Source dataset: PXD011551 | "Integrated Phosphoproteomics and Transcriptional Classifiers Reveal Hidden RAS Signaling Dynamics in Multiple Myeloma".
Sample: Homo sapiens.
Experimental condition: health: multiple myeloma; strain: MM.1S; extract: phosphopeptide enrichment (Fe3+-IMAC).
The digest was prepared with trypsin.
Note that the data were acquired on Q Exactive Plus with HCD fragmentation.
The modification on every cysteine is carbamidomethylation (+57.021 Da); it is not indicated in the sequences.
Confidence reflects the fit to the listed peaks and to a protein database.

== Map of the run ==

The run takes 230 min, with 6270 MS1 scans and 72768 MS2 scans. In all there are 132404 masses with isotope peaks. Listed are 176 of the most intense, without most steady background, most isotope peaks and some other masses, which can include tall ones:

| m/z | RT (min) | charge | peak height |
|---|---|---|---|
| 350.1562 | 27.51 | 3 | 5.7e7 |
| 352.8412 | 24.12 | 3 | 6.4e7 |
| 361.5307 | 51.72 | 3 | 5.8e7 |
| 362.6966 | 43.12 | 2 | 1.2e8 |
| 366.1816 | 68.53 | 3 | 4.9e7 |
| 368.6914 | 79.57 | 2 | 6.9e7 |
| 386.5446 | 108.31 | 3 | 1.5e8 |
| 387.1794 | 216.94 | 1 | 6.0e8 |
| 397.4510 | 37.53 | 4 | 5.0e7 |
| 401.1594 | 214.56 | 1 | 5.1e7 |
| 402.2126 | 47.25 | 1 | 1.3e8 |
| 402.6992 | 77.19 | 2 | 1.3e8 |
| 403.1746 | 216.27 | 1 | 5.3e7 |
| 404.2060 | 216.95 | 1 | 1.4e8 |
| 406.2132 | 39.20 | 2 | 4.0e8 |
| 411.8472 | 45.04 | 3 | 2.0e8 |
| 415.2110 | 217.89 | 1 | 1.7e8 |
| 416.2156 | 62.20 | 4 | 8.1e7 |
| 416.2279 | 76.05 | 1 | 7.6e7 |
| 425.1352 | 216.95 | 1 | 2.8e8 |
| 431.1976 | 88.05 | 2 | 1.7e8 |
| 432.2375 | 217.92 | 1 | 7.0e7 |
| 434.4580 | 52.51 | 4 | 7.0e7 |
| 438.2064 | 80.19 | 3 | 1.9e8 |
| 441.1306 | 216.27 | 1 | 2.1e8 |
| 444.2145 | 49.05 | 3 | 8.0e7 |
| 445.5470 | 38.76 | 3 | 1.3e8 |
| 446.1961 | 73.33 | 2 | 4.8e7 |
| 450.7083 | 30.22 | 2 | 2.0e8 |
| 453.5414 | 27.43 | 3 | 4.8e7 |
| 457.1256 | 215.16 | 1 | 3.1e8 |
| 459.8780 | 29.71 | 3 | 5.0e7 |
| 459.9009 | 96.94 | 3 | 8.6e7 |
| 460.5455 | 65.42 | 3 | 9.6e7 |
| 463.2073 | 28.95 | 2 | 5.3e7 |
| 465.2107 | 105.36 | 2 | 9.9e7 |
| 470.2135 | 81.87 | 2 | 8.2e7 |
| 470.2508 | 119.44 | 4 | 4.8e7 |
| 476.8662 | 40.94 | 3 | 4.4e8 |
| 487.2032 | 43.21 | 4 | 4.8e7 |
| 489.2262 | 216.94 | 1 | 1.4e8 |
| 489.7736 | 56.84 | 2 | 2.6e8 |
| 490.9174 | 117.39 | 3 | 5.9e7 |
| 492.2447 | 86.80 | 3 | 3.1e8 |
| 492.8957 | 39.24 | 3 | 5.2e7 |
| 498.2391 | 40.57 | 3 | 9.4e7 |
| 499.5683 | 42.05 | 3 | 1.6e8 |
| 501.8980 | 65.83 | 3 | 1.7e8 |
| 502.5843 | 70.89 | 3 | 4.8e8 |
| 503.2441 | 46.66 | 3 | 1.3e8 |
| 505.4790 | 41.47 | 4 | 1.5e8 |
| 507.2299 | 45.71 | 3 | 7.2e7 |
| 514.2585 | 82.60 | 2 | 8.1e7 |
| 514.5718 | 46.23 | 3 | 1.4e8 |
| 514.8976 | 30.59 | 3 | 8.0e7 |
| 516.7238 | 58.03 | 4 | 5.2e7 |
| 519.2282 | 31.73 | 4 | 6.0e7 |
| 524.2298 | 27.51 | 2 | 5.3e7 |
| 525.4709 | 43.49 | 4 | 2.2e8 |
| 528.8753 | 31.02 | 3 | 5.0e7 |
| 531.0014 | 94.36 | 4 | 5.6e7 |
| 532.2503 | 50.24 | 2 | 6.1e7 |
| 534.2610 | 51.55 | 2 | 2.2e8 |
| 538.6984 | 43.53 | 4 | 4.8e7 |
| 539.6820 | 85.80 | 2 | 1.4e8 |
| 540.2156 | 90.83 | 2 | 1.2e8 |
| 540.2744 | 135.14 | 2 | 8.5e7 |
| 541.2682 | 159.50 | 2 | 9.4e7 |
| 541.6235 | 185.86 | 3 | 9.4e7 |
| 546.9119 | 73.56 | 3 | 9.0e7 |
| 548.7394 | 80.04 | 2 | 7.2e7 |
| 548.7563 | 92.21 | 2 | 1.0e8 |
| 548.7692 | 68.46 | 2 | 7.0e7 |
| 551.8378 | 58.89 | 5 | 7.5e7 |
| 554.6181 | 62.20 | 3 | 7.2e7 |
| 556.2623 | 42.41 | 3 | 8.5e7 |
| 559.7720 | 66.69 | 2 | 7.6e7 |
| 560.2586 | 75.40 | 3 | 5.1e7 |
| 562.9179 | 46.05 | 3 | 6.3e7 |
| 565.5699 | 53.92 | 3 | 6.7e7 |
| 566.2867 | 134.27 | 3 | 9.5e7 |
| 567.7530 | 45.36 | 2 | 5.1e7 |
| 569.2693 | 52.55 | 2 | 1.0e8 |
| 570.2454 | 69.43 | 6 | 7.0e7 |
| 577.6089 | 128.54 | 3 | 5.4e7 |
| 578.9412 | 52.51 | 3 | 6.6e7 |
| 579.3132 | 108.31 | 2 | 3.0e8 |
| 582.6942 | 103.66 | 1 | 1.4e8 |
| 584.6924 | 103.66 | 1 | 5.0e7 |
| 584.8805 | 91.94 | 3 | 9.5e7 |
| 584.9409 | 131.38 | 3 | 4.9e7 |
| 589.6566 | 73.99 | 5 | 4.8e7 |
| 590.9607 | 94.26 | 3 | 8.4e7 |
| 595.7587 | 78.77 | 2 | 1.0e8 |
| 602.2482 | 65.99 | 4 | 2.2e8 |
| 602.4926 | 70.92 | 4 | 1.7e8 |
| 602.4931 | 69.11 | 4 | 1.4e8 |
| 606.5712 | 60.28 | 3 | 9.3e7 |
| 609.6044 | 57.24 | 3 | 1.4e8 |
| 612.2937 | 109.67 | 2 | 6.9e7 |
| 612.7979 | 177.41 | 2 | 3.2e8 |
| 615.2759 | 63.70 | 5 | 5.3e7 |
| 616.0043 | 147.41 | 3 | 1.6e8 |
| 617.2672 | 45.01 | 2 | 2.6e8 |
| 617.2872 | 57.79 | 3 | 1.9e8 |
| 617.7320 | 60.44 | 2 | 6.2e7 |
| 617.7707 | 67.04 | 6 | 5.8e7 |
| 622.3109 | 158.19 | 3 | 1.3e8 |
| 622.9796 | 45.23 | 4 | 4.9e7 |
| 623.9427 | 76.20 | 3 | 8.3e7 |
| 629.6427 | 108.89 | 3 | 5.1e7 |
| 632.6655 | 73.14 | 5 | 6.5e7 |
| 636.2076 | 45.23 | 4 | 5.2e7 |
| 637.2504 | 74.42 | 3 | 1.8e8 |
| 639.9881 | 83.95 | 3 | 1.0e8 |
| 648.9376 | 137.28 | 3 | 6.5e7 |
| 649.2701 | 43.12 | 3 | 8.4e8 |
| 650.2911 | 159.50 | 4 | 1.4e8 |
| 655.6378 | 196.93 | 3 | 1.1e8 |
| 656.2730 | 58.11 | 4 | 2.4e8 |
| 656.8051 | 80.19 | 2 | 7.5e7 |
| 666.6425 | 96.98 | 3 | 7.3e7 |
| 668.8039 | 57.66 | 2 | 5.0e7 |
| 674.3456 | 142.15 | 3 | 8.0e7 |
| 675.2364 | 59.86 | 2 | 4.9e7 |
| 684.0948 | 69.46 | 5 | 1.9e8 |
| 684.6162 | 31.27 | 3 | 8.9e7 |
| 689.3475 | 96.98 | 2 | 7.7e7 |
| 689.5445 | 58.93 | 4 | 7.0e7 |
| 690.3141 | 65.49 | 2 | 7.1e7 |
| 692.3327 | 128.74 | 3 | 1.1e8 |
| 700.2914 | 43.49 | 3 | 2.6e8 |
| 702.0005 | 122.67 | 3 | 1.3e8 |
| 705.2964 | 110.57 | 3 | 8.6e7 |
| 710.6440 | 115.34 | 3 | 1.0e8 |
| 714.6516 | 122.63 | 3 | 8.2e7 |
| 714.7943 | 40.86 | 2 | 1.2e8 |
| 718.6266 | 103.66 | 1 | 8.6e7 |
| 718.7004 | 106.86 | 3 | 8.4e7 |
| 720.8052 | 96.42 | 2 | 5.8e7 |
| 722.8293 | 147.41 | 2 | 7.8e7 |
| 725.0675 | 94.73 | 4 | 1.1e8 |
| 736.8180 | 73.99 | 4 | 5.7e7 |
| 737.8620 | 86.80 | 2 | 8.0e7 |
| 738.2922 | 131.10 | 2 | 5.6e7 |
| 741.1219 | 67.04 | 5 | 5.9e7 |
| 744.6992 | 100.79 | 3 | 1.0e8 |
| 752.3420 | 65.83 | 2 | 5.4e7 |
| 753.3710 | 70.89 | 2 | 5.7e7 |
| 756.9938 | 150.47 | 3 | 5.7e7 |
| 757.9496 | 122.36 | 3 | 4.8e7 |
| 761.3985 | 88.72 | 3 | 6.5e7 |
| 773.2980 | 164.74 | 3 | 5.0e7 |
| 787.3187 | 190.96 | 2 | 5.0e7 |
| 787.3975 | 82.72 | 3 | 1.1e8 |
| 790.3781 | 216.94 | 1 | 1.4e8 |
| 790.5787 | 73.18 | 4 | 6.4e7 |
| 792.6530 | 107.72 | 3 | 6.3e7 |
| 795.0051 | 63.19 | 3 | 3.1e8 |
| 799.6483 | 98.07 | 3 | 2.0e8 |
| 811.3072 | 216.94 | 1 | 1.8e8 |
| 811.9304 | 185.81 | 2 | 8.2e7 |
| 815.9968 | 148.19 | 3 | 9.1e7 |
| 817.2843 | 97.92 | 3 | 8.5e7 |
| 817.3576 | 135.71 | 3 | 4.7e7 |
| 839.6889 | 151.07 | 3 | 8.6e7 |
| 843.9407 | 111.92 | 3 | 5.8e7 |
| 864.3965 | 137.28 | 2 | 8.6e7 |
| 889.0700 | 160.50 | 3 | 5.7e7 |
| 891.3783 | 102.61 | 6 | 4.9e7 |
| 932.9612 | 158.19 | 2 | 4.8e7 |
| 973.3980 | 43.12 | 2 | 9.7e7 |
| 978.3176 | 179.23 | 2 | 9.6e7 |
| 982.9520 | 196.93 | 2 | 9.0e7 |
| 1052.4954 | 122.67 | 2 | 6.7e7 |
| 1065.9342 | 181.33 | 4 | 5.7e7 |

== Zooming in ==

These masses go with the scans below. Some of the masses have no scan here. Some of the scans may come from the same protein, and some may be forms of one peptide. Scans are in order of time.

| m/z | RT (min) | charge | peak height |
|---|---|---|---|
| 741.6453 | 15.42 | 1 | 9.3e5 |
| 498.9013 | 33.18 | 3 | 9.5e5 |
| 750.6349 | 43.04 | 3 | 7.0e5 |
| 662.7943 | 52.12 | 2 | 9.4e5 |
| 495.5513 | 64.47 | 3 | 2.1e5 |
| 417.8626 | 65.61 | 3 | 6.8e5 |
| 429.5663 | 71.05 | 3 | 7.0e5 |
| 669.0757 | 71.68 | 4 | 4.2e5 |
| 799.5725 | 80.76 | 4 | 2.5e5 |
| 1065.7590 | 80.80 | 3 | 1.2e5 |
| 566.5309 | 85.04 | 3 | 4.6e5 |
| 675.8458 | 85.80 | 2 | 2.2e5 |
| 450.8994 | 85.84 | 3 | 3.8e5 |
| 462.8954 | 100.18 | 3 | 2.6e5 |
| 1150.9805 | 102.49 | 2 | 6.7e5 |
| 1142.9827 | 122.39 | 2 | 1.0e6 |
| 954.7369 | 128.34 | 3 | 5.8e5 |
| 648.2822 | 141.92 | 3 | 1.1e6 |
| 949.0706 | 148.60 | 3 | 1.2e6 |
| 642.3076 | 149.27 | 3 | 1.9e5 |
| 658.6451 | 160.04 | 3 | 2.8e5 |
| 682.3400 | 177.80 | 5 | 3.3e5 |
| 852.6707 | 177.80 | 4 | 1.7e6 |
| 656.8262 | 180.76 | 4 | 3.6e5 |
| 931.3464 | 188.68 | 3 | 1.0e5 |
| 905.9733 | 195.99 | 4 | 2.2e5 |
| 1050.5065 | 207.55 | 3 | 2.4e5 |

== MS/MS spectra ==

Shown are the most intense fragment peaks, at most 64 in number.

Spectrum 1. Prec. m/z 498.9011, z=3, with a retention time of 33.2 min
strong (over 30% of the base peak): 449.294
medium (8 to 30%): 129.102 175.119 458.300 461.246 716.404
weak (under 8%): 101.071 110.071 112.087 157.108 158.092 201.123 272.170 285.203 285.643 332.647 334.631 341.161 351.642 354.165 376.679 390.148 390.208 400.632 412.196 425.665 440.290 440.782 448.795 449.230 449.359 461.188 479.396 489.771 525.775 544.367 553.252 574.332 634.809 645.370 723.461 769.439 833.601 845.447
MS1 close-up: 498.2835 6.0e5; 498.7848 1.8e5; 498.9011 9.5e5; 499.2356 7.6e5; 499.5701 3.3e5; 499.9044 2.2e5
Annotation: y1 +R at 175.119 | y3 +SQ at 390.208 | y4 +A at 461.246 | y5 +I at 574.332 | y6 +A at 645.370 | y7 +A at 716.404 | b6²⁺ at 390.148 | b7²⁺ +A at 425.665 | b8²⁺ +A at 461.188 | b10²⁺ +IA at 553.252 | y1-H2O at 157.108 | y1-NH3 at 158.092 | y10-H3PO4²⁺ at 525.775 | y12-H3PO4²⁺ at 634.809 | b6-H3PO4²⁺ at 341.161 | b7-H3PO4²⁺ at 376.679 | b8-H3PO4²⁺ at 412.196 | immonium Q at 101.071 | immonium H at 110.071 | immonium R-NH3 at 112.087
Candidate: KSMS[+79.9663]HQAAIASQR
Match confidence: 0.90
Lower-ranked matches: KS[+79.9663]MSHQAAIASQR, 0.05
Same sequence; the site is what is uncertain.

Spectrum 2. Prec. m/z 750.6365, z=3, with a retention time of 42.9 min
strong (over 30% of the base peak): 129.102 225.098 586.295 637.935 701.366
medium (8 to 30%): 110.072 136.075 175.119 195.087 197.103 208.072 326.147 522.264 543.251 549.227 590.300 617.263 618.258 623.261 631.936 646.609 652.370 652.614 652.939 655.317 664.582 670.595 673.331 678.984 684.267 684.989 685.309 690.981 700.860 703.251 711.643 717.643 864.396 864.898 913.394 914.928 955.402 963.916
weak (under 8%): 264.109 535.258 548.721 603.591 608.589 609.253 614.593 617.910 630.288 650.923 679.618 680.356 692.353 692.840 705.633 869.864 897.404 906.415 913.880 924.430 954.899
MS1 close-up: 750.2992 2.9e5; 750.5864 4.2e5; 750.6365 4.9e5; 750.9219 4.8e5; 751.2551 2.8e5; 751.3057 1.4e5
Annotation: y1 +R at 175.119 | y6 at 684.267 | b2 +SH at 225.098 | b3 +T at 326.147 | y6-H3PO4 at 586.295 | y7-H3PO4 at 673.331 | y11-H3PO4²⁺ at 630.288 | y15-H3PO4²⁺ at 869.864 | y16-H3PO4²⁺ at 913.394 | y17-H3PO4²⁺ at 963.916 | a2 at 197.103 | prec-H3PO4³⁺ at 717.643 | immonium H at 110.072 | immonium Y at 136.075
Candidate: SHTSSNYDSY[+79.9663]KKSPGS[+79.9663]TSR picked at isotope +1
Match confidence: 0.20
Lower-ranked matches: SHTSSNYDSY[+79.9663]KKSPGSTS[+79.9663]R picked at isotope +1, 0.15; SHTSSNYDS[+79.9663]YKKSPGS[+79.9663]TSR picked at isotope +1, 0.10; SHTSSNYDS[+79.9663]YKKSPGSTS[+79.9663]R picked at isotope +1, 0.05
Same sequence; the site is what is uncertain.

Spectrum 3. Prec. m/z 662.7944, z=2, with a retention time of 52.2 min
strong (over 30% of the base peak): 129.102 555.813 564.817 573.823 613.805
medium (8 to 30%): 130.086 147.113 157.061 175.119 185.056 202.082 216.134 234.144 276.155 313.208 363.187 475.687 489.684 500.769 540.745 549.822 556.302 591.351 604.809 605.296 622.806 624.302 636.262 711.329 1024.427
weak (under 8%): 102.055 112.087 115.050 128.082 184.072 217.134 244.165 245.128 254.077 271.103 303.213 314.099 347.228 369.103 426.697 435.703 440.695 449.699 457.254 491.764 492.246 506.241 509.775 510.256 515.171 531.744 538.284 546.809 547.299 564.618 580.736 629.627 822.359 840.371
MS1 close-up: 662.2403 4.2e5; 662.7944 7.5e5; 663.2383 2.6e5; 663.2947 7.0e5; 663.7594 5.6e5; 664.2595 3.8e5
Annotation: y1 +K at 147.113 | y2 +S at 234.144 | y3 +L at 347.228 | y5 +PF at 591.351 | b2 +RR at 313.208 | b7²⁺ at 489.684 | y1-H2O at 129.102 | y1-NH3 at 130.086 | y2-H2O at 216.134 | b5-H3PO4 at 636.262 | b7-H3PO4²⁺ at 440.695 | b9-H3PO4²⁺ at 540.745 | b9-H2O²⁺ at 580.736 | prec-H3PO4²⁺ at 613.805 | immonium R-NH3 at 112.087
Candidate: RRS[+79.9663]SS[+79.9663]PFLSK
Match confidence: 0.55
Lower-ranked matches: RRSS[+79.9663]S[+79.9663]PFLSK, 0.30; RRS[+79.9663]S[+79.9663]SPFLSK, 0.10
Same sequence; the site is what is uncertain.

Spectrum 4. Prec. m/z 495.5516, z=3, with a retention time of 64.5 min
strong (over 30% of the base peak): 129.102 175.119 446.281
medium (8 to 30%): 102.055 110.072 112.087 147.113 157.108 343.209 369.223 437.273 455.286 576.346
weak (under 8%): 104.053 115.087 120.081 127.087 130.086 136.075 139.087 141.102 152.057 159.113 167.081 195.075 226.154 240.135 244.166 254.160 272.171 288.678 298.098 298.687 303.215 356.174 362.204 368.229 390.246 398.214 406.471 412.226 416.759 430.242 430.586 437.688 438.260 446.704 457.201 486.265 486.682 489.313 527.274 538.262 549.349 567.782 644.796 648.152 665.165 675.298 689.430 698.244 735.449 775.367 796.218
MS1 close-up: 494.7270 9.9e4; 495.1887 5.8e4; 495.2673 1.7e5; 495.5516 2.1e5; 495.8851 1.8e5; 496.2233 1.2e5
Annotation: y1 +R at 175.119 | y2 +K at 303.215 | y3 +S at 390.246 | y4 +V at 489.313 | y5 +S at 576.346 | y5²⁺ at 288.678 | y6 +L at 689.430 | b2 +CH at 298.098 | b6 at 796.218 | y1-H2O at 157.108 | b6-H3PO4 at 698.244 | immonium E at 102.055 | immonium M at 104.053 | immonium H at 110.072 | immonium R-NH3 at 112.087
Candidate: CHS[+79.9663]AEMLSVSKR
Match confidence: 0.99
Lower-ranked matches: none found

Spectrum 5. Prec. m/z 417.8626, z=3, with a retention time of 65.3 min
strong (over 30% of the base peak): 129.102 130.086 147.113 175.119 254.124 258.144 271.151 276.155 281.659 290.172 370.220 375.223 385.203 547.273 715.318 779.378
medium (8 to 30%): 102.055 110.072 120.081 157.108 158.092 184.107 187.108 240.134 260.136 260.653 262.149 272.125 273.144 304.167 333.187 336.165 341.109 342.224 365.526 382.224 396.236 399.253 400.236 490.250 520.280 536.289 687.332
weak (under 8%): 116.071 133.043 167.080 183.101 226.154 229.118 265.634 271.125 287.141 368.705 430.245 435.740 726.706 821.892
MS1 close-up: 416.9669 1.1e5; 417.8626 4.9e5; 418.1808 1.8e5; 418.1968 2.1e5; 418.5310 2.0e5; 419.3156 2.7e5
Annotation: y1 +K at 147.113 | y2 +E at 276.155 | y3 +V at 375.223 | y4 +D at 490.250 | y5 +G at 547.273 | b2 +NR at 271.151 | b3 +V at 370.220 | y1-H2O at 129.102 | y1-NH3 at 130.086 | y2-H2O at 258.144 | y7-H3PO4 at 687.332 | y10-H3PO4²⁺ at 520.280 | b2-NH3 at 254.124 | b5-H3PO4 at 536.289 | b6-H3PO4²⁺ at 304.167 | b8-H3PO4 at 779.378 | a3 at 342.224 | prec-H3PO4³⁺ at 385.203 | int VE at 229.118 | int GDV at 272.125 | immonium E at 102.055
Candidate: NRVPS[+79.9663]AGDVEK
Match confidence: 0.99
Lower-ranked matches: none found

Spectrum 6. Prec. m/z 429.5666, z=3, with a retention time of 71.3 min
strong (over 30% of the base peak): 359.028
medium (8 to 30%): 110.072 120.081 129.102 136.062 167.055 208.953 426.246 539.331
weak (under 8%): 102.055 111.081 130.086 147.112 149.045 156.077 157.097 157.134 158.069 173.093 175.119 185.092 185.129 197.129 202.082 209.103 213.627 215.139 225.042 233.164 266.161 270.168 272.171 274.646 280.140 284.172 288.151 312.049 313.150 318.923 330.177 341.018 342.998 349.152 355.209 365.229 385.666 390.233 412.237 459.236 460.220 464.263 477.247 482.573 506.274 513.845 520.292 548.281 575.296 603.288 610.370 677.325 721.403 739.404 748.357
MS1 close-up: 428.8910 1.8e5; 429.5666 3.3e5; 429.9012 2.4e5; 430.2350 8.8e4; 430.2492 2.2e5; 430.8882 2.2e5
Annotation: y1 +K at 147.112 | y2 +H at 284.172 | y3 +A at 355.209 | y4 +A at 426.246 | y4²⁺ at 213.627 | y5 +L at 539.331 | y5²⁺ at 270.168 | y6 +A at 610.370 | y7 +E at 739.404 | b3 +KSN at 330.177 | b4 +F at 477.247 | b5 +A at 548.281 | b5²⁺ at 274.646 | b6 +E at 677.325 | b7 +A at 748.357 | y1-H2O at 129.102 | y1-NH3 at 130.086 | y2-H2O at 266.161 | y7-H2O at 721.403 | b3-NH3 at 313.150 | b4-H2O at 459.236 | b4-NH3 at 460.220 | int AAH at 280.140 | int SNF at 349.152 | immonium E at 102.055 | immonium H at 110.072 | immonium F at 120.081
Candidate: KSNFAEALAAHK
Match confidence: 0.99
Lower-ranked matches: none found

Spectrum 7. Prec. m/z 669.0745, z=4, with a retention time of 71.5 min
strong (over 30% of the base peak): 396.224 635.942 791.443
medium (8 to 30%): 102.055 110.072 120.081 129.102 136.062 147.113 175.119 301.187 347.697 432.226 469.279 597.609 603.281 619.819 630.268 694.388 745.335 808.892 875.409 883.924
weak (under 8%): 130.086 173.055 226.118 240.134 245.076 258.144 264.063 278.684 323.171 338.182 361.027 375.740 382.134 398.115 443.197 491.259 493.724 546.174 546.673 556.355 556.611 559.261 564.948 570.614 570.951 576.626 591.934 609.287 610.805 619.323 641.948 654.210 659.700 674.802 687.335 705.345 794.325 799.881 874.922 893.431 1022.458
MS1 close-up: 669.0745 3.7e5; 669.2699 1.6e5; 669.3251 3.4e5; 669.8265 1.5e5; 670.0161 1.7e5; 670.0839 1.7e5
Annotation: y1 +K at 147.113 | y3 +PG at 301.187 | y5 +PA at 469.279 | y7 +PQ at 694.388 | y7²⁺ at 347.697 | y8 +P at 791.443 | y8²⁺ at 396.224 | b2 +KE at 258.144 | b7 at 705.345 | b9 +ST at 893.431 | b10 +E at 1022.458 | y1-H2O at 129.102 | y1-NH3 at 130.086 | b2-H2O at 240.134 | b7-H2O at 687.335 | b9-H2O at 875.409 | b16-H3PO4²⁺ at 808.892 | int APG at 226.118 | int PPQ at 323.171 | int PAPPQ at 491.259 | immonium E at 102.055
Candidate: KETTSGTSTEPVKNSS[+79.9663]PAPPQPAPGK
Match confidence: 0.75
Lower-ranked matches: KETTSGTSTEPVKNS[+79.9663]SPAPPQPAPGK, 0.15
Same sequence; the site is what is uncertain.

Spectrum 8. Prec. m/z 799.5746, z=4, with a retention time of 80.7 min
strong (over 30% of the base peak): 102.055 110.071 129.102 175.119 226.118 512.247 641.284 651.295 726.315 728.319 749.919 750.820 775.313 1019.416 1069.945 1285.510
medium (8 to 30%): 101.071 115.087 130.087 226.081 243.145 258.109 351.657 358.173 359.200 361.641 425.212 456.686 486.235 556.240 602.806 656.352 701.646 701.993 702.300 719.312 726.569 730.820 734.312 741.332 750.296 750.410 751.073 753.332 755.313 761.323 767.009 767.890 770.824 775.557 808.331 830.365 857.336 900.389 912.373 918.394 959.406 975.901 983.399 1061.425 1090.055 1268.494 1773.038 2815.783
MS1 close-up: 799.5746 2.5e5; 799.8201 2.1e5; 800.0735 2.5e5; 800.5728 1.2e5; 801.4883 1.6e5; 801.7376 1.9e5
Annotation: y1 +R at 175.119 | y3 +SY at 425.212 | y4 +S at 512.247 | y5 +E at 641.284 | y6 +S at 728.319 | b2 +NK at 243.145 | b3 +D at 358.173 | b4 +Q at 486.235 | b6 +SE at 702.300 | b6²⁺ at 351.657 | b7 +Q at 830.365 | b8 +E at 959.406 | b15²⁺ at 857.336 | y8-H3PO4 at 912.373 | y8-H3PO4²⁺ at 456.686 | y9-H3PO4 at 983.399 | y12-H3PO4 at 1285.510 | y14-H3PO4²⁺ at 761.323 | y17-H3PO4²⁺ at 918.394 | y18-H3PO4²⁺ at 975.901 | y19-H3PO4²⁺ at 1019.416 | y20-H3PO4²⁺ at 1069.945 | b2-NH3 at 226.118 | b5-NH3 at 556.240 | int EQ at 258.109 | immonium Q at 101.071 | immonium E at 102.055 | immonium H at 110.071
Candidate: NKDQSEQETSDADQHVTSNAS[+79.9663]DSESSYR
Match confidence: 0.98
Lower-ranked matches: none found

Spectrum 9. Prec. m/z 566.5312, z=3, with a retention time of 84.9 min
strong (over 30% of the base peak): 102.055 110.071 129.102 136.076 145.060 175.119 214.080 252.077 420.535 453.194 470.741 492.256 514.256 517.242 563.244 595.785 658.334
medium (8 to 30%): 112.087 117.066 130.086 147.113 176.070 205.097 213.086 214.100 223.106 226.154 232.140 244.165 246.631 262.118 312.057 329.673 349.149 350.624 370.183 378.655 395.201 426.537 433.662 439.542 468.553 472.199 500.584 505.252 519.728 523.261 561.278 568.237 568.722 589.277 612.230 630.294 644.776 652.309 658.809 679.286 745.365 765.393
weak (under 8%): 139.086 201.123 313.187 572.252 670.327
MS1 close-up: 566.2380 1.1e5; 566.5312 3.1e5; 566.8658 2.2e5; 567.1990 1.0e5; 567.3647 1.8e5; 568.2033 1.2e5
Annotation: y1 +R at 175.119 | y2 +G at 232.140 | y3 +Y at 395.201 | y4 +P at 492.256 | y4²⁺ at 246.631 | y6²⁺ +PS[+79.9663] at 378.655 | y9²⁺ +GRS[+79.9663] at 568.722 | y10²⁺ +S at 612.230 | b2 +SG at 145.060 | b3 +S[+79.9663] at 312.057 | y5-H3PO4 at 561.278 | y6-H3PO4 at 658.334 | y6-H3PO4²⁺ at 329.673 | y9-H3PO4²⁺ at 519.728 | y10-H3PO4²⁺ at 563.244 | y11-H3PO4²⁺ at 644.776 | b3-H3PO4 at 214.080 | a2 at 117.066 | immonium R-NH3 at 112.087 | immonium Y at 136.076
Candidate: SGS[+79.9663]YSGRS[+79.9663]PS[+79.9663]PYGR
Match confidence: 0.80
Lower-ranked matches: S[+79.9663]GSYSGRS[+79.9663]PS[+79.9663]PYGR, 0.15
Same sequence; the site is what is uncertain.

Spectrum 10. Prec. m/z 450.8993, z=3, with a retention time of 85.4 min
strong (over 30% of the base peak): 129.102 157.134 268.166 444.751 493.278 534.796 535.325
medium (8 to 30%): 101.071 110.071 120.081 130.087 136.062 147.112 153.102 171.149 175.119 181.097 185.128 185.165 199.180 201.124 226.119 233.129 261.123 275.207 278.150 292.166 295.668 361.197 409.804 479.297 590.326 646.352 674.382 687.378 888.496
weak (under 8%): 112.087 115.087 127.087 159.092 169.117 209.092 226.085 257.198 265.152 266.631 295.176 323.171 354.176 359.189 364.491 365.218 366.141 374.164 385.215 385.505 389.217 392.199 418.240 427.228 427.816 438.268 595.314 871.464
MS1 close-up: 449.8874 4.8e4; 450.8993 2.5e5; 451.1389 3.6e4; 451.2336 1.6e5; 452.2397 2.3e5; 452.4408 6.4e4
Annotation: y1 +K at 147.112 | y2 +K at 275.207 | y3 +Y at 438.268 | y4 +P at 535.325 | y4²⁺ at 268.166 | y7 +PQQ at 888.496 | y7²⁺ at 444.751 | y8²⁺ +P at 493.278 | b2 +AI at 185.128 | b3 +T[+79.9663] at 366.141 | y1-H2O at 129.102 | y1-NH3 at 130.087 | y2-H2O at 257.198 | y5-NH3 at 646.352 | y7-NH3 at 871.464 | y9-H3PO4²⁺ at 534.796 | b4-H3PO4 at 365.218 | b6-H3PO4 at 590.326 | a2 at 157.134 | prec-H3PO4³⁺ at 418.240 | int PQ at 226.119 | int PY-CO at 233.129 | int PY at 261.123 | int YK at 292.166 | int PPQ at 323.171 | int PQQ at 354.176 | int PYK at 389.217 | immonium Q at 101.071
Candidate: AIT[+79.9663]PPQQPYKK
Match confidence: 0.99
Lower-ranked matches: none found

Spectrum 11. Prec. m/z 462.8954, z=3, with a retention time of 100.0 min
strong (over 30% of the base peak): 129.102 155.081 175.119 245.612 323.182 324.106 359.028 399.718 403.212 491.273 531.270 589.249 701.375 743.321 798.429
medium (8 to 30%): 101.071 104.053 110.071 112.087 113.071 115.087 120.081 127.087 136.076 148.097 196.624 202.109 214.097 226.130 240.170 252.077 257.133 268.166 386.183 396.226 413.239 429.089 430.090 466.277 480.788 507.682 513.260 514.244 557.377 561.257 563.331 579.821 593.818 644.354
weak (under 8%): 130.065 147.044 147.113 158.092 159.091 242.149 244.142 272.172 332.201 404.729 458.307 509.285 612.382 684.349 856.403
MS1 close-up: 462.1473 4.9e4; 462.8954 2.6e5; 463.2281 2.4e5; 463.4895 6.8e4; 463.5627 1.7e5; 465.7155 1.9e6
Annotation: y1 +R at 175.119 | y3 +PM at 403.212 | y3²⁺ at 202.109 | y4 +Q at 531.270 | y5 +L at 644.354 | y6 +G at 701.375 | y7 +P at 798.429 | y7²⁺ at 399.718 | b2 +RS[+79.9663] at 324.106 | b5 +PPA at 589.249 | b7 +PG at 743.321 | b8 +L at 856.403 | y1-NH3 at 158.092 | y3-NH3 at 386.183 | y4-H2O at 513.260 | y4-NH3 at 514.244 | y6-NH3 at 684.349 | b2-H3PO4 at 226.130 | b3-H3PO4 at 323.182 | b5-H3PO4 at 491.273 | a5 at 561.257 | int PG-CO at 127.087 | int PG at 155.081 | int LQ at 242.149 | int PGL at 268.166 | int PGLQ at 396.226 | immonium Q at 101.071 | immonium M at 104.053 | immonium R-NH3 at 112.087
Candidate: RS[+79.9663]PPAPGLQPMR
Match confidence: 0.99
Lower-ranked matches: none found

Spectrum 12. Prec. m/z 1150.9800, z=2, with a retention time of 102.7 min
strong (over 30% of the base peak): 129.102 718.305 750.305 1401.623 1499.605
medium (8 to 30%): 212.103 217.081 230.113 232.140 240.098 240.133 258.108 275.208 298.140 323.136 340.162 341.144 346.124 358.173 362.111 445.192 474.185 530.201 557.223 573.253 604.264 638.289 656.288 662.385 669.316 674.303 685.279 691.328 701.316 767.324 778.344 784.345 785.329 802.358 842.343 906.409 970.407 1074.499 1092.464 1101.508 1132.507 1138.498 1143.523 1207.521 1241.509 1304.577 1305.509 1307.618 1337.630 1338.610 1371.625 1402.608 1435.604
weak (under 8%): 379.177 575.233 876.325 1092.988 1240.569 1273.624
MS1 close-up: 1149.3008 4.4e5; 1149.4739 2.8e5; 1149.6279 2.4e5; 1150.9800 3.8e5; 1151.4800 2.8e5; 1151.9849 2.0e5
Annotation: y2 +GR at 232.140 | y3 +M[+15.9949] at 379.177 | y6 +STA at 638.289 | y7 +M[+15.9949] at 785.329 | y8 +G at 842.343 | y10 +GA at 970.407 | y12 +PA at 1138.498 | y13 +S[+79.9663] at 1305.509 | y15 +PP at 1499.605 | y15²⁺ at 750.305 | b4 at 445.192 | b5 +Q at 573.253 | b6 +T at 674.303 | b7 +Q at 802.358 | y7-H2O at 767.324 | y10-CH4SO at 906.409 | y12-CH4SO at 1074.499 | y13-H3PO4 at 1207.521 | y13-H3PO4²⁺ at 604.264 | y14-H3PO4 at 1304.577 | y15-H3PO4 at 1401.623 | y15-CH4SO at 1435.604 | y15-H3PO4²⁺ at 701.316 | y15-CH4SO²⁺ at 718.305 | b3-H2O at 298.140 | b6-H2O at 656.288 | b7-H2O at 784.345 | int QT-H2O at 212.103 | int SE at 217.081 | int QT at 230.113 | int EQ-H2O at 240.098 | int EQ at 258.108 | int QTQ-H2O at 340.162 | int SEE at 346.124 | int QTQ at 358.173 | int PPS[+79.9663] at 362.111 | int SEEQ at 474.185 | int PPS[+79.9663]PA at 530.201
Candidate: VSEEQTQPPS[+79.9663]PAGAGM[+15.9949]STAM[+15.9949]GR
Match confidence: 0.99
Lower-ranked matches: none found

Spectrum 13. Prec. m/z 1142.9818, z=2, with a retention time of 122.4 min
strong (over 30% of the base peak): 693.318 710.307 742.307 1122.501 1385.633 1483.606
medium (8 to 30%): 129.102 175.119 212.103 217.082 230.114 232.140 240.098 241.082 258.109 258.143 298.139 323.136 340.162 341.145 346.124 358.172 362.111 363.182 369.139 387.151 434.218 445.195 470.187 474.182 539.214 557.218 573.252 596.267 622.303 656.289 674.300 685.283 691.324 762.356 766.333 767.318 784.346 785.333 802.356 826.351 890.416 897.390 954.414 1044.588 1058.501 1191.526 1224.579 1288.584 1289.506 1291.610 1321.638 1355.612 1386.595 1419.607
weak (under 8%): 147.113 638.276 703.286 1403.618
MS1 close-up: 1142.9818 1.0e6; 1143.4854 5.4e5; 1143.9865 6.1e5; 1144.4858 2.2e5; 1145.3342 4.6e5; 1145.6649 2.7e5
Compared with scan 12, this peptide measures about 16.00 Da lighter. The peaks in common include that scan's b4, b5, b6, b7 and y2. Shifted by that mass: scan 12's y3 to 363.182, y6 to 622.303, y8 to 826.351, y10 to 954.414, y12 to 1122.501.
Annotation: y1 +R at 175.119 | y2 +G at 232.140 | y3 +M at 363.182 | y4 +A at 434.218 | y6 +ST at 622.303 | y8 +GM[+15.9949] at 826.351 | y9 +A at 897.390 | y10 +G at 954.414 | y12 +PA at 1122.501 | y13 +S[+79.9663] at 1289.506 | y15 +PP at 1483.606 | y15²⁺ at 742.307 | b4 at 445.195 | b5 +Q at 573.252 | b6 +T at 674.300 | b7 +Q at 802.356 | y8-CH4SO at 762.356 | y10-CH4SO at 890.416 | y12-CH4SO at 1058.501 | y13-H3PO4 at 1191.526 | y13-H3PO4²⁺ at 596.267 | y14-H3PO4 at 1288.584 | y15-H3PO4 at 1385.633 | y15-CH4SO at 1419.607 | y15-H3PO4²⁺ at 693.318 | y15-CH4SO²⁺ at 710.307 | b3-H2O at 298.139 | b6-H2O at 656.289 | b7-H2O at 784.346 | b7-NH3 at 785.333 | int QT-H2O at 212.103 | int SE at 217.082 | int QT at 230.114 | int EQ-H2O at 240.098 | int EQ at 258.109 | int QTQ-H2O at 340.162 | int SEE at 346.124 | int QTQ at 358.172 | int PPS[+79.9663] at 362.111 | int EEQ-H2O at 369.139 | int EEQ at 387.151 | int SEEQ at 474.182
Candidate: VSEEQTQPPS[+79.9663]PAGAGM[+15.9949]STAMGR
Match confidence: 0.99
Lower-ranked matches: none found

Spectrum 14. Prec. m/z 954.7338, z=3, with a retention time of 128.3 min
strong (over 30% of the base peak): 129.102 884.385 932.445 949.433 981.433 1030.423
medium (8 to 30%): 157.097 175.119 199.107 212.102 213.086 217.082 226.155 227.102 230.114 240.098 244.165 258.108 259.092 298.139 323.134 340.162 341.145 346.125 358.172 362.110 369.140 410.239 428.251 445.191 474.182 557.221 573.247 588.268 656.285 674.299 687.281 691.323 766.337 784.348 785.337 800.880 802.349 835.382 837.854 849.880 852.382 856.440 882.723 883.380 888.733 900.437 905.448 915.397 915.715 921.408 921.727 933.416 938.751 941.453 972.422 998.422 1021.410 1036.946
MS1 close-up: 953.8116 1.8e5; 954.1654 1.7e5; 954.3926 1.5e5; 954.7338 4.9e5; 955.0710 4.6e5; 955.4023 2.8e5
Annotation: y2 +PK at 244.165 | y4 +PS at 428.251 | y17²⁺ at 849.880 | y20²⁺ +PPS[+79.9663] at 1030.423 | b4 at 445.191 | b5 +Q at 573.247 | b6 +T at 674.299 | b7 +Q at 802.349 | y1-H2O at 129.102 | y2-H2O at 226.155 | y3-H2O²⁺ at 157.097 | y4-H2O at 410.239 | y8-H2O at 921.408 | y17-H3PO4²⁺ at 800.880 | y18-H3PO4²⁺ at 884.385 | y20-H3PO4²⁺ at 981.433 | y20-CH4SO²⁺ at 998.422 | y20-H2O²⁺ at 1021.410 | b3-H2O at 298.139 | b6-H2O at 656.285 | b7-H2O at 784.348 | b7-NH3 at 785.337 | int QT-H2O at 212.102 | int SE at 217.082 | int QT at 230.114 | int EQ-H2O at 240.098 | int EQ at 258.108 | int EE at 259.092 | int QTQ-H2O at 340.162 | int SEE at 346.125 | int QTQ at 358.172 | int PPS[+79.9663] at 362.110 | int SEEQ at 474.182
Candidate: VSEEQTQPPS[+79.9663]PAGAGM[+15.9949]STAMGRS[+79.9663]PSPK picked at isotope +1
Match confidence: 0.35
Lower-ranked matches: VSEEQTQPPS[+79.9663]PAGAGMSTAM[+15.9949]GRS[+79.9663]PSPK picked at isotope +1, 0.30; VSEEQTQPPS[+79.9663]PAGAGMSTAM[+15.9949]GRSPS[+79.9663]PK picked at isotope +1, 0.10; VSEEQTQPPS[+79.9663]PAGAGMS[+79.9663]TAM[+15.9949]GRSPSPK picked at isotope +1, 0.05
Same sequence; the site is what is uncertain.

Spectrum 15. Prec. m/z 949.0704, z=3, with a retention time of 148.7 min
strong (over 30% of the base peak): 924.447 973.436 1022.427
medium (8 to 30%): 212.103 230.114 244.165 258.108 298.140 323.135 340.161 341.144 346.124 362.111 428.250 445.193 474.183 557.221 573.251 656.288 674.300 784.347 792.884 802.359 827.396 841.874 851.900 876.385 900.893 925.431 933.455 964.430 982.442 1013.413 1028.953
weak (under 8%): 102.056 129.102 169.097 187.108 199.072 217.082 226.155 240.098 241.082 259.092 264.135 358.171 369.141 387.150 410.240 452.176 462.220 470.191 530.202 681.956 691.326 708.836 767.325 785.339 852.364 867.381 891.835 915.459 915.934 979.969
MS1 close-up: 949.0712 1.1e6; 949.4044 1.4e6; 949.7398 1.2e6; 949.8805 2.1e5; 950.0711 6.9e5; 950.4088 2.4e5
Against scan 12, the neutral mass is about 544.24 Da heavier. Shared peaks include that scan's b4, b5, b6 and b7. Shifted by that mass, divided by the ion's charge: that scan's y15²⁺ to 1022.427 (y20²⁺ here).
Annotation: y2 +PK at 244.165 | y4 +PS at 428.250 | y17²⁺ at 841.874 | y20²⁺ +PPS[+79.9663] at 1022.427 | b2 +VS at 187.108 | b4 +EE at 445.193 | b5 +Q at 573.251 | b6 +T at 674.300 | b7 +Q at 802.359 | y1-H2O at 129.102 | y2-H2O at 226.155 | y4-H2O at 410.240 | y15-H3PO4²⁺ at 708.836 | y17-H3PO4²⁺ at 792.884 | y18-H3PO4²⁺ at 876.385 | y20-H3PO4²⁺ at 973.436 | y20-H2O²⁺ at 1013.413 | b2-H2O at 169.097 | b3-H2O at 298.140 | b6-H2O at 656.288 | b7-H2O at 784.347 | b7-NH3 at 785.339 | int SE-H2O at 199.072 | int QT-H2O at 212.103 | int SE at 217.082 | int QT at 230.114 | int EQ-H2O at 240.098 | int EE-H2O at 241.082 | int EQ at 258.108 | int EE at 259.092 | int QTQ-H2O at 340.161 | int SEE at 346.124 | int QTQ at 358.171 | int PPS[+79.9663] at 362.111 | int EEQ-H2O at 369.141 | int EEQ at 387.150 | int SEEQ at 474.183 | int PPS[+79.9663]PA at 530.202 | immonium E at 102.056
Candidate: VSEEQTQPPS[+79.9663]PAGAGMSTAMGRS[+79.9663]PSPK
Match confidence: 0.60
Lower-ranked matches: VSEEQTQPPS[+79.9663]PAGAGMS[+79.9663]TAMGRSPSPK, 0.15; VSEEQTQPPS[+79.9663]PAGAGMST[+79.9663]AMGRSPSPK, 0.10; VSEEQTQPPS[+79.9663]PAGAGMSTAMGRSPS[+79.9663]PK, 0.05
Same sequence; the site is what is uncertain.

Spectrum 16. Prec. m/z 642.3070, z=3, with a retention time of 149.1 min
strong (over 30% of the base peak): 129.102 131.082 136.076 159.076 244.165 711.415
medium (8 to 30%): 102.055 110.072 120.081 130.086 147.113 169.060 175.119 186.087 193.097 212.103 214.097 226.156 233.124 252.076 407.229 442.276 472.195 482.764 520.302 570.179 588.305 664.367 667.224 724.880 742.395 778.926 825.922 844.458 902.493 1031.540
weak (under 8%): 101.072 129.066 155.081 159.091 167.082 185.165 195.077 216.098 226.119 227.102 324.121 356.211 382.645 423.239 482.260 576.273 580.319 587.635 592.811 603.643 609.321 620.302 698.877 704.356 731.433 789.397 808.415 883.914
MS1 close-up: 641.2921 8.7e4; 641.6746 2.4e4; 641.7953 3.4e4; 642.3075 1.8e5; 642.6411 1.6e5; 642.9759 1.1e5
Annotation: y1 +K at 147.113 | y2 +P at 244.165 | y3 +Y at 407.229 | y7²⁺ at 423.239 | y8 +G at 902.493 | y9 +E at 1031.540 | y10²⁺ +K at 580.319 | y12²⁺ +PA at 664.367 | y16²⁺ at 883.914 | b2 +SA at 159.076 | b3 +G at 216.098 | y1-H2O at 129.102 | y1-NH3 at 130.086 | y2-H2O at 226.156 | y13-H3PO4²⁺ at 698.877 | y14-H3PO4²⁺ at 742.395 | a2 at 131.082 | int AG at 129.066 | int GP at 155.081 | int GQ at 186.087 | immonium Q at 101.072 | immonium E at 102.055 | immonium Y at 136.076
Candidate: SAGQSS[+79.9663]PAKEGPLDLYPK
Match confidence: 0.95
Lower-ranked matches: none found

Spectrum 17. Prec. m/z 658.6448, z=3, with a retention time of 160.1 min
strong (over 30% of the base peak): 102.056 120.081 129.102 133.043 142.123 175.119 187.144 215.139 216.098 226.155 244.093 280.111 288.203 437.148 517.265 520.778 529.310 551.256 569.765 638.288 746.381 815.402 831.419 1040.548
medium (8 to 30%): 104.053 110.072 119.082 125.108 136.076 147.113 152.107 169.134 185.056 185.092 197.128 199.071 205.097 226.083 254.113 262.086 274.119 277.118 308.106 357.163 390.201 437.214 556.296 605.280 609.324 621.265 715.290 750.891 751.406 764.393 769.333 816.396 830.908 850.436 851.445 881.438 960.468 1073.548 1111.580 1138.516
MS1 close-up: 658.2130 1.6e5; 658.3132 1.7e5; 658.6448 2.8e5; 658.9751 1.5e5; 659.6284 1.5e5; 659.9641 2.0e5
Annotation: y1 +R at 175.119 | y2 +L at 288.203 | y7 at 746.381 | y10 +PKS[+79.9663] at 1138.516 | y10²⁺ at 569.765 | y11²⁺ +A at 605.280 | b2 +LT at 215.139 | y8-H3PO4 at 815.402 | y10-H3PO4 at 1040.548 | y10-H3PO4²⁺ at 520.778 | y11-H3PO4 at 1111.580 | y11-H3PO4²⁺ at 556.296 | y14-H3PO4²⁺ at 750.891 | y15-H3PO4²⁺ at 830.908 | y16-H3PO4²⁺ at 881.438 | b2-H2O at 197.128 | b3-H2O at 357.163 | a2 at 187.144 | int NT at 216.098 | int PK at 226.155 | int TC at 262.086 | int FE at 277.118 | int CF-CO at 280.111 | int CF at 308.106 | int FEL at 390.201 | int CFE at 437.148 | immonium E at 102.056 | immonium F at 120.081 | immonium C(cam) at 133.043
Candidate: LTCFELAPKS[+79.9663]GNTGELR picked at isotope +1
Match confidence: 0.85
Lower-ranked matches: LTCFELAPKSGNT[+79.9663]GELR picked at isotope +1, 0.10
Same sequence; the site is what is uncertain.

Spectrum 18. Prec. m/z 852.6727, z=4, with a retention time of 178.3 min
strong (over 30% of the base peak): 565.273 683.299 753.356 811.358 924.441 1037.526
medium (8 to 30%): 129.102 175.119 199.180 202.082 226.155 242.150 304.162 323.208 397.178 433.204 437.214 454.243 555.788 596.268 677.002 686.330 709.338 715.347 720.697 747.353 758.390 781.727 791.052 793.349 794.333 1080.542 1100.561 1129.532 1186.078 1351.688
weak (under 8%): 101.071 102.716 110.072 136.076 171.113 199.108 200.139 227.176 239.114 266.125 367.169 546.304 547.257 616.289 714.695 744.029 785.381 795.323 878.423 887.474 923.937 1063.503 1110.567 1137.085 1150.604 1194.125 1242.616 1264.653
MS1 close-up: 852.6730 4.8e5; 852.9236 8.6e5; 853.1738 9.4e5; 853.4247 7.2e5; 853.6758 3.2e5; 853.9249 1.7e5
Annotation: y1 +R at 175.119 | y2 +E at 304.162 | y3 +E at 433.204 | y4 +Y at 596.268 | y5 +S at 683.299 | y6 +Q at 811.358 | y7 +L at 924.441 | y8 +L at 1037.526 | y9 +L at 1150.604 | y10 +N at 1264.653 | y11 +S at 1351.688 | y19²⁺ at 1100.561 | b2 +TP at 199.108 | b4 +TH at 437.214 | b5 +Q at 565.273 | b8 +PPK at 887.474 | b17³⁺ at 616.289 | b19³⁺ +PL at 686.330 | b20³⁺ +S at 715.347 | b21²⁺ +N at 1129.532 | b21³⁺ at 753.356 | b22²⁺ +L at 1186.078 | b22³⁺ at 791.052 | b23²⁺ +L at 1242.616 | y6-H2O at 793.349 | y6-NH3 at 794.333 | y6-H2O²⁺ at 397.178 | b11-H3PO4 at 1110.567 | b11-H3PO4²⁺ at 555.788 | b20-H2O²⁺ at 1063.503 | b21-H3PO4²⁺ at 1080.542 | b22-H3PO4²⁺ at 1137.085 | a2 at 171.113 | int LL-CO at 199.180 | int SN at 202.082 | int PK at 226.155 | int LL at 227.176 | int TH at 239.114 | int LQ at 242.150 | int HQ at 266.125 | int PPK at 323.208 | int THQ at 367.169 | immonium Q at 101.071 | immonium H at 110.072 | immonium Y at 136.076
Candidate: TPTHQPPKPGS[+79.9663]PGRPACPLSNLLLQSYEER
Match confidence: 0.99
Lower-ranked matches: none found

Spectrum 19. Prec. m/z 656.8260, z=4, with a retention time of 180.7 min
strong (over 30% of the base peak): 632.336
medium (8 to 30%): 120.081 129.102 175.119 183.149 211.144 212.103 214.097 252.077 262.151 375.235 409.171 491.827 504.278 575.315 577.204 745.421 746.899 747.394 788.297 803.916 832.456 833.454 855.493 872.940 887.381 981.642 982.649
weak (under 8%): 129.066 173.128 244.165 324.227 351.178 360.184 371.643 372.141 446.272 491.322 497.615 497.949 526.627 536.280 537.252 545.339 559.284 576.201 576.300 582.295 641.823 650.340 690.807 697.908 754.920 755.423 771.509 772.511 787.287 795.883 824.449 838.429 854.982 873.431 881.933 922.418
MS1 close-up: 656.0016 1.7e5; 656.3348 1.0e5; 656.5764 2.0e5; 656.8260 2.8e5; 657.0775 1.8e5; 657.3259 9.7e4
Annotation: y1 +R at 175.119 | y2 +S at 262.151 | y3 +L at 375.235 | y4 +E at 504.278 | y5 +A at 575.315 | y6 +G at 632.336 | y7 +L at 745.421 | y8 +S at 832.456 | y16²⁺ at 854.982 | b11²⁺ at 690.807 | b13²⁺ +PL at 795.883 | b5-H3PO4 at 537.252 | b6-H3PO4 at 650.340 | b7-H3PO4²⁺ at 409.171 | b11-H3PO4²⁺ at 641.823 | b13-H3PO4²⁺ at 746.899 | b14-H3PO4²⁺ at 803.916 | int GA at 129.066 | int LP-CO at 183.149 | int LP at 211.144 | int LPL at 324.227 | b13-H3PO4²⁺ isotope at 747.394 | y8 isotope at 833.454
Candidate: S[+79.9663]RHSSIS[+79.9663]PVRLPLNSSLGAELSR picked at isotope +1
Match confidence: 0.40
Lower-ranked matches: SRHSS[+79.9663]IS[+79.9663]PVRLPLNSSLGAELSR picked at isotope +1, 0.30; SRHS[+79.9663]SIS[+79.9663]PVRLPLNSSLGAELSR picked at isotope +1, 0.25
Same sequence; the site is what is uncertain.

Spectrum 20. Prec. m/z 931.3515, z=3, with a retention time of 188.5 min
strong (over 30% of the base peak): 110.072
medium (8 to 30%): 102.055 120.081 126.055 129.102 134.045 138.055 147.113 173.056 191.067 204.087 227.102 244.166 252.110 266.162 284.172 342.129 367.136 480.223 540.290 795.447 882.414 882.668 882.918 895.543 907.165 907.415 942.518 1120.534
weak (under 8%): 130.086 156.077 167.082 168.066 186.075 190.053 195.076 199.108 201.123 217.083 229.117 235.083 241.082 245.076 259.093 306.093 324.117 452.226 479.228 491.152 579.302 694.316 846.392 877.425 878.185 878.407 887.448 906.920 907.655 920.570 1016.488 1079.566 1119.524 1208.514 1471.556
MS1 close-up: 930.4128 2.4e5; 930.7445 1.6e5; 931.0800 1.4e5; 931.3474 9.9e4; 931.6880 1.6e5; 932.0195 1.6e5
Annotation: y1 +D at 134.045 | y2 +G at 191.067 | y3 +D at 306.093 | b2 +DE at 245.076 | b11 at 1471.556 | y2-H2O at 173.056 | a2 at 217.083 | immonium E at 102.055 | immonium F at 120.081
Candidate: DEEERYFDEEEPEDAPS[+79.9663]PELDGD
Match confidence: 0.60
Lower-ranked matches: none found

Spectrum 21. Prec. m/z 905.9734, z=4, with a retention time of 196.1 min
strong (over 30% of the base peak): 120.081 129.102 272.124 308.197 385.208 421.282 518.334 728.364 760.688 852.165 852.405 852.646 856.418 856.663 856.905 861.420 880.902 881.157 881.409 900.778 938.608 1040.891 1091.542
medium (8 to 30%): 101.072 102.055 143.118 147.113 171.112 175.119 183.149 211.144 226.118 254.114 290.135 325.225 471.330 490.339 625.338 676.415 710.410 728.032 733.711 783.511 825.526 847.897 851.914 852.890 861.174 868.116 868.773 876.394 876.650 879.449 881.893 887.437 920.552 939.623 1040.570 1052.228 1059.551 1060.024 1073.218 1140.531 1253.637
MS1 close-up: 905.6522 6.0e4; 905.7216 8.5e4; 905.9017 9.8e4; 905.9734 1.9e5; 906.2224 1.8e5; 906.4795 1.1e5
Annotation: y1 +K at 147.113 | y4 +PVK at 471.330 | y7 +PSK at 783.511 | y12²⁺ at 676.415 | y20²⁺ at 1140.531 | y20³⁺ at 760.688 | y24³⁺ at 900.778 | y29³⁺ at 1073.218 | b3 +TST at 290.135 | b7 at 710.410 | b9 +PL at 920.552 | y1-H2O at 129.102 | y20-H3PO4²⁺ at 1091.542 | b3-H2O at 272.124 | b4-H2O at 385.208 | int LPP at 308.197 | int KPV at 325.225 | int LPPL at 421.282 | int PPLPL at 518.334 | immonium E at 102.055
Candidate: TSTLPPLPLPPLLPGDDDM[+15.9949]DS[+79.9663]PKETLPSKPVKK picked at isotope +1
Match confidence: 0.85
Lower-ranked matches: none found

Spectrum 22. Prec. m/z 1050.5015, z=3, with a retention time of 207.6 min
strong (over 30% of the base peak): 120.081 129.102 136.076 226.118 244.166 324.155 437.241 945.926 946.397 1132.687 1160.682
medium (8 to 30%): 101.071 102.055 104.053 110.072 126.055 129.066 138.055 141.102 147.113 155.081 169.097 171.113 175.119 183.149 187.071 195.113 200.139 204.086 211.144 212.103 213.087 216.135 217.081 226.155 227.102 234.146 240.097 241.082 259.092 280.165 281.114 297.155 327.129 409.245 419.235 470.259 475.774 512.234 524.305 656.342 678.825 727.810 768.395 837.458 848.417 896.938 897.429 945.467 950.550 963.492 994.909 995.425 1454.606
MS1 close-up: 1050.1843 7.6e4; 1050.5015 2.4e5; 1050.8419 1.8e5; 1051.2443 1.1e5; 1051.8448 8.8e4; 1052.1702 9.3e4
Annotation: y1 +K at 147.113 | y2 +P at 244.166 | y4 +PE at 470.259 | y8 at 946.397 | y18²⁺ at 994.909 | b7 at 837.458 | b7²⁺ at 419.235 | b8 +L at 950.550 | b8²⁺ at 475.774 | b9²⁺ +P at 524.305 | b10 +L at 1160.682 | y1-H2O at 129.102 | y2-H2O at 226.155 | y8-H3PO4 at 848.417 | y14-H3PO4 at 1454.606 | y14-H3PO4²⁺ at 727.810 | y18-H3PO4²⁺ at 945.926 | a10 at 1132.687 | int PGG at 212.103 | int PPE at 324.155 | int PGGD at 327.129 | int LPPE at 437.241 | immonium E at 102.055 | immonium H at 110.072
Candidate: TRHLLTDLPLPPELPGGDLS[+79.9663]PPDS[+79.9663]PEPK picked at isotope +1
Match confidence: 0.90
Lower-ranked matches: none found

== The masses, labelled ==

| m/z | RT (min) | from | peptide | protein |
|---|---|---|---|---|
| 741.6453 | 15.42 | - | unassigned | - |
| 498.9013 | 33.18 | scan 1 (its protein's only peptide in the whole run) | KSMS[+79.9663]HQAAIASQR (site uncertain) | VPS26B (rests on one peptide) |
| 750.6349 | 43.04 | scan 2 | SHTSSNYDSY[+79.9663]KKSPGS[+79.9663]TSR picked at isotope +1 (only a guess) | CDK12, if the peptide is right |
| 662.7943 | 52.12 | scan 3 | RRS[+79.9663]SS[+79.9663]PFLSK (site uncertain) | CDK12 |
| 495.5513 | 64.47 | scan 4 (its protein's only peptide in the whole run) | CHS[+79.9663]AEMLSVSKR | PLK4 (rests on one peptide) |
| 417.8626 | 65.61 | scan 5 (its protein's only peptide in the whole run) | NRVPS[+79.9663]AGDVEK | TOMM34 (rests on one peptide) |
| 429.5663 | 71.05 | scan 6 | KSNFAEALAAHK | P4HB |
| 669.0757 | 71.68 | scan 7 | KETTSGTSTEPVKNSS[+79.9663]PAPPQPAPGK (site uncertain) | CDK12 |
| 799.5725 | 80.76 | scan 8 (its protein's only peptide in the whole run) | NKDQSEQETSDADQHVTSNAS[+79.9663]DSESSYR | DLG1 (rests on one peptide) |
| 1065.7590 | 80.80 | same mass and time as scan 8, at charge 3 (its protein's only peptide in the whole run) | NKDQSEQETSDADQHVTSNAS[+79.9663]DSESSYR | DLG1 (rests on one peptide) |
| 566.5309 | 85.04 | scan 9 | SGS[+79.9663]YSGRS[+79.9663]PS[+79.9663]PYGR (site uncertain) | CDK12 |
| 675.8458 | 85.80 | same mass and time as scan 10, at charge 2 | AIT[+79.9663]PPQQPYKK | CDK12 |
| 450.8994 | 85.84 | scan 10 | AIT[+79.9663]PPQQPYKK | CDK12 |
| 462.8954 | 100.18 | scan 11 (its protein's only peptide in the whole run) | RS[+79.9663]PPAPGLQPMR | FOSL2 (rests on one peptide) |
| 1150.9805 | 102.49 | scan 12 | VSEEQTQPPS[+79.9663]PAGAGM[+15.9949]STAM[+15.9949]GR | IFI16 |
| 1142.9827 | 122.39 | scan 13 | VSEEQTQPPS[+79.9663]PAGAGM[+15.9949]STAMGR | IFI16 |
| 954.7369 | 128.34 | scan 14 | VSEEQTQPPS[+79.9663]PAGAGM[+15.9949]STAMGRS[+79.9663]PSPK picked at isotope +1 (site uncertain) | IFI16 |
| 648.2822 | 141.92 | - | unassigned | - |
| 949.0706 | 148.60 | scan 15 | VSEEQTQPPS[+79.9663]PAGAGMSTAMGRS[+79.9663]PSPK (site uncertain) | IFI16 |
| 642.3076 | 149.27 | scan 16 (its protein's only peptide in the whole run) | SAGQSS[+79.9663]PAKEGPLDLYPK | PPRC1 (rests on one peptide) |
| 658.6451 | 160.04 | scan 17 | LTCFELAPKS[+79.9663]GNTGELR picked at isotope +1 (site uncertain) | IFI16 |
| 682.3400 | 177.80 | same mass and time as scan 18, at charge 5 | TPTHQPPKPGS[+79.9663]PGRPACPLSNLLLQSYEER | CCDC97 |
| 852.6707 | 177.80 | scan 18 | TPTHQPPKPGS[+79.9663]PGRPACPLSNLLLQSYEER | CCDC97 |
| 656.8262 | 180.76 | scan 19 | S[+79.9663]RHSSIS[+79.9663]PVRLPLNSSLGAELSR picked at isotope +1 (site uncertain) | CDK12 |
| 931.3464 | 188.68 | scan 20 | DEEERYFDEEEPEDAPS[+79.9663]PELDGD (uncertain) | CCDC97, if the peptide is right |
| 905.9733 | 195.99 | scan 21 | TSTLPPLPLPPLLPGDDDM[+15.9949]DS[+79.9663]PKETLPSKPVKK picked at isotope +1 | CDK12 |
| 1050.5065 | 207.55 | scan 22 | TRHLLTDLPLPPELPGGDLS[+79.9663]PPDS[+79.9663]PEPK picked at isotope +1 | CDK12 |

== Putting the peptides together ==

- Scans 3, 7, 9, 10, 19, 21 and 22: 7 peptides of Cyclin-dependent kinase 12 (CDK12, Q9NYV4). These scans cover residues 316-339, 379-401, 624-656, 662-700 and 1068-1093 of its 1490 residues. Scan 2 may belong here too.
- Scans 12, 13, 14, 15 and 17: 3 peptides of Gamma-interferon-inducible protein 16 (IFI16, Q16666). These scans cover residues 144-170 and 735-751 of its 785 residues.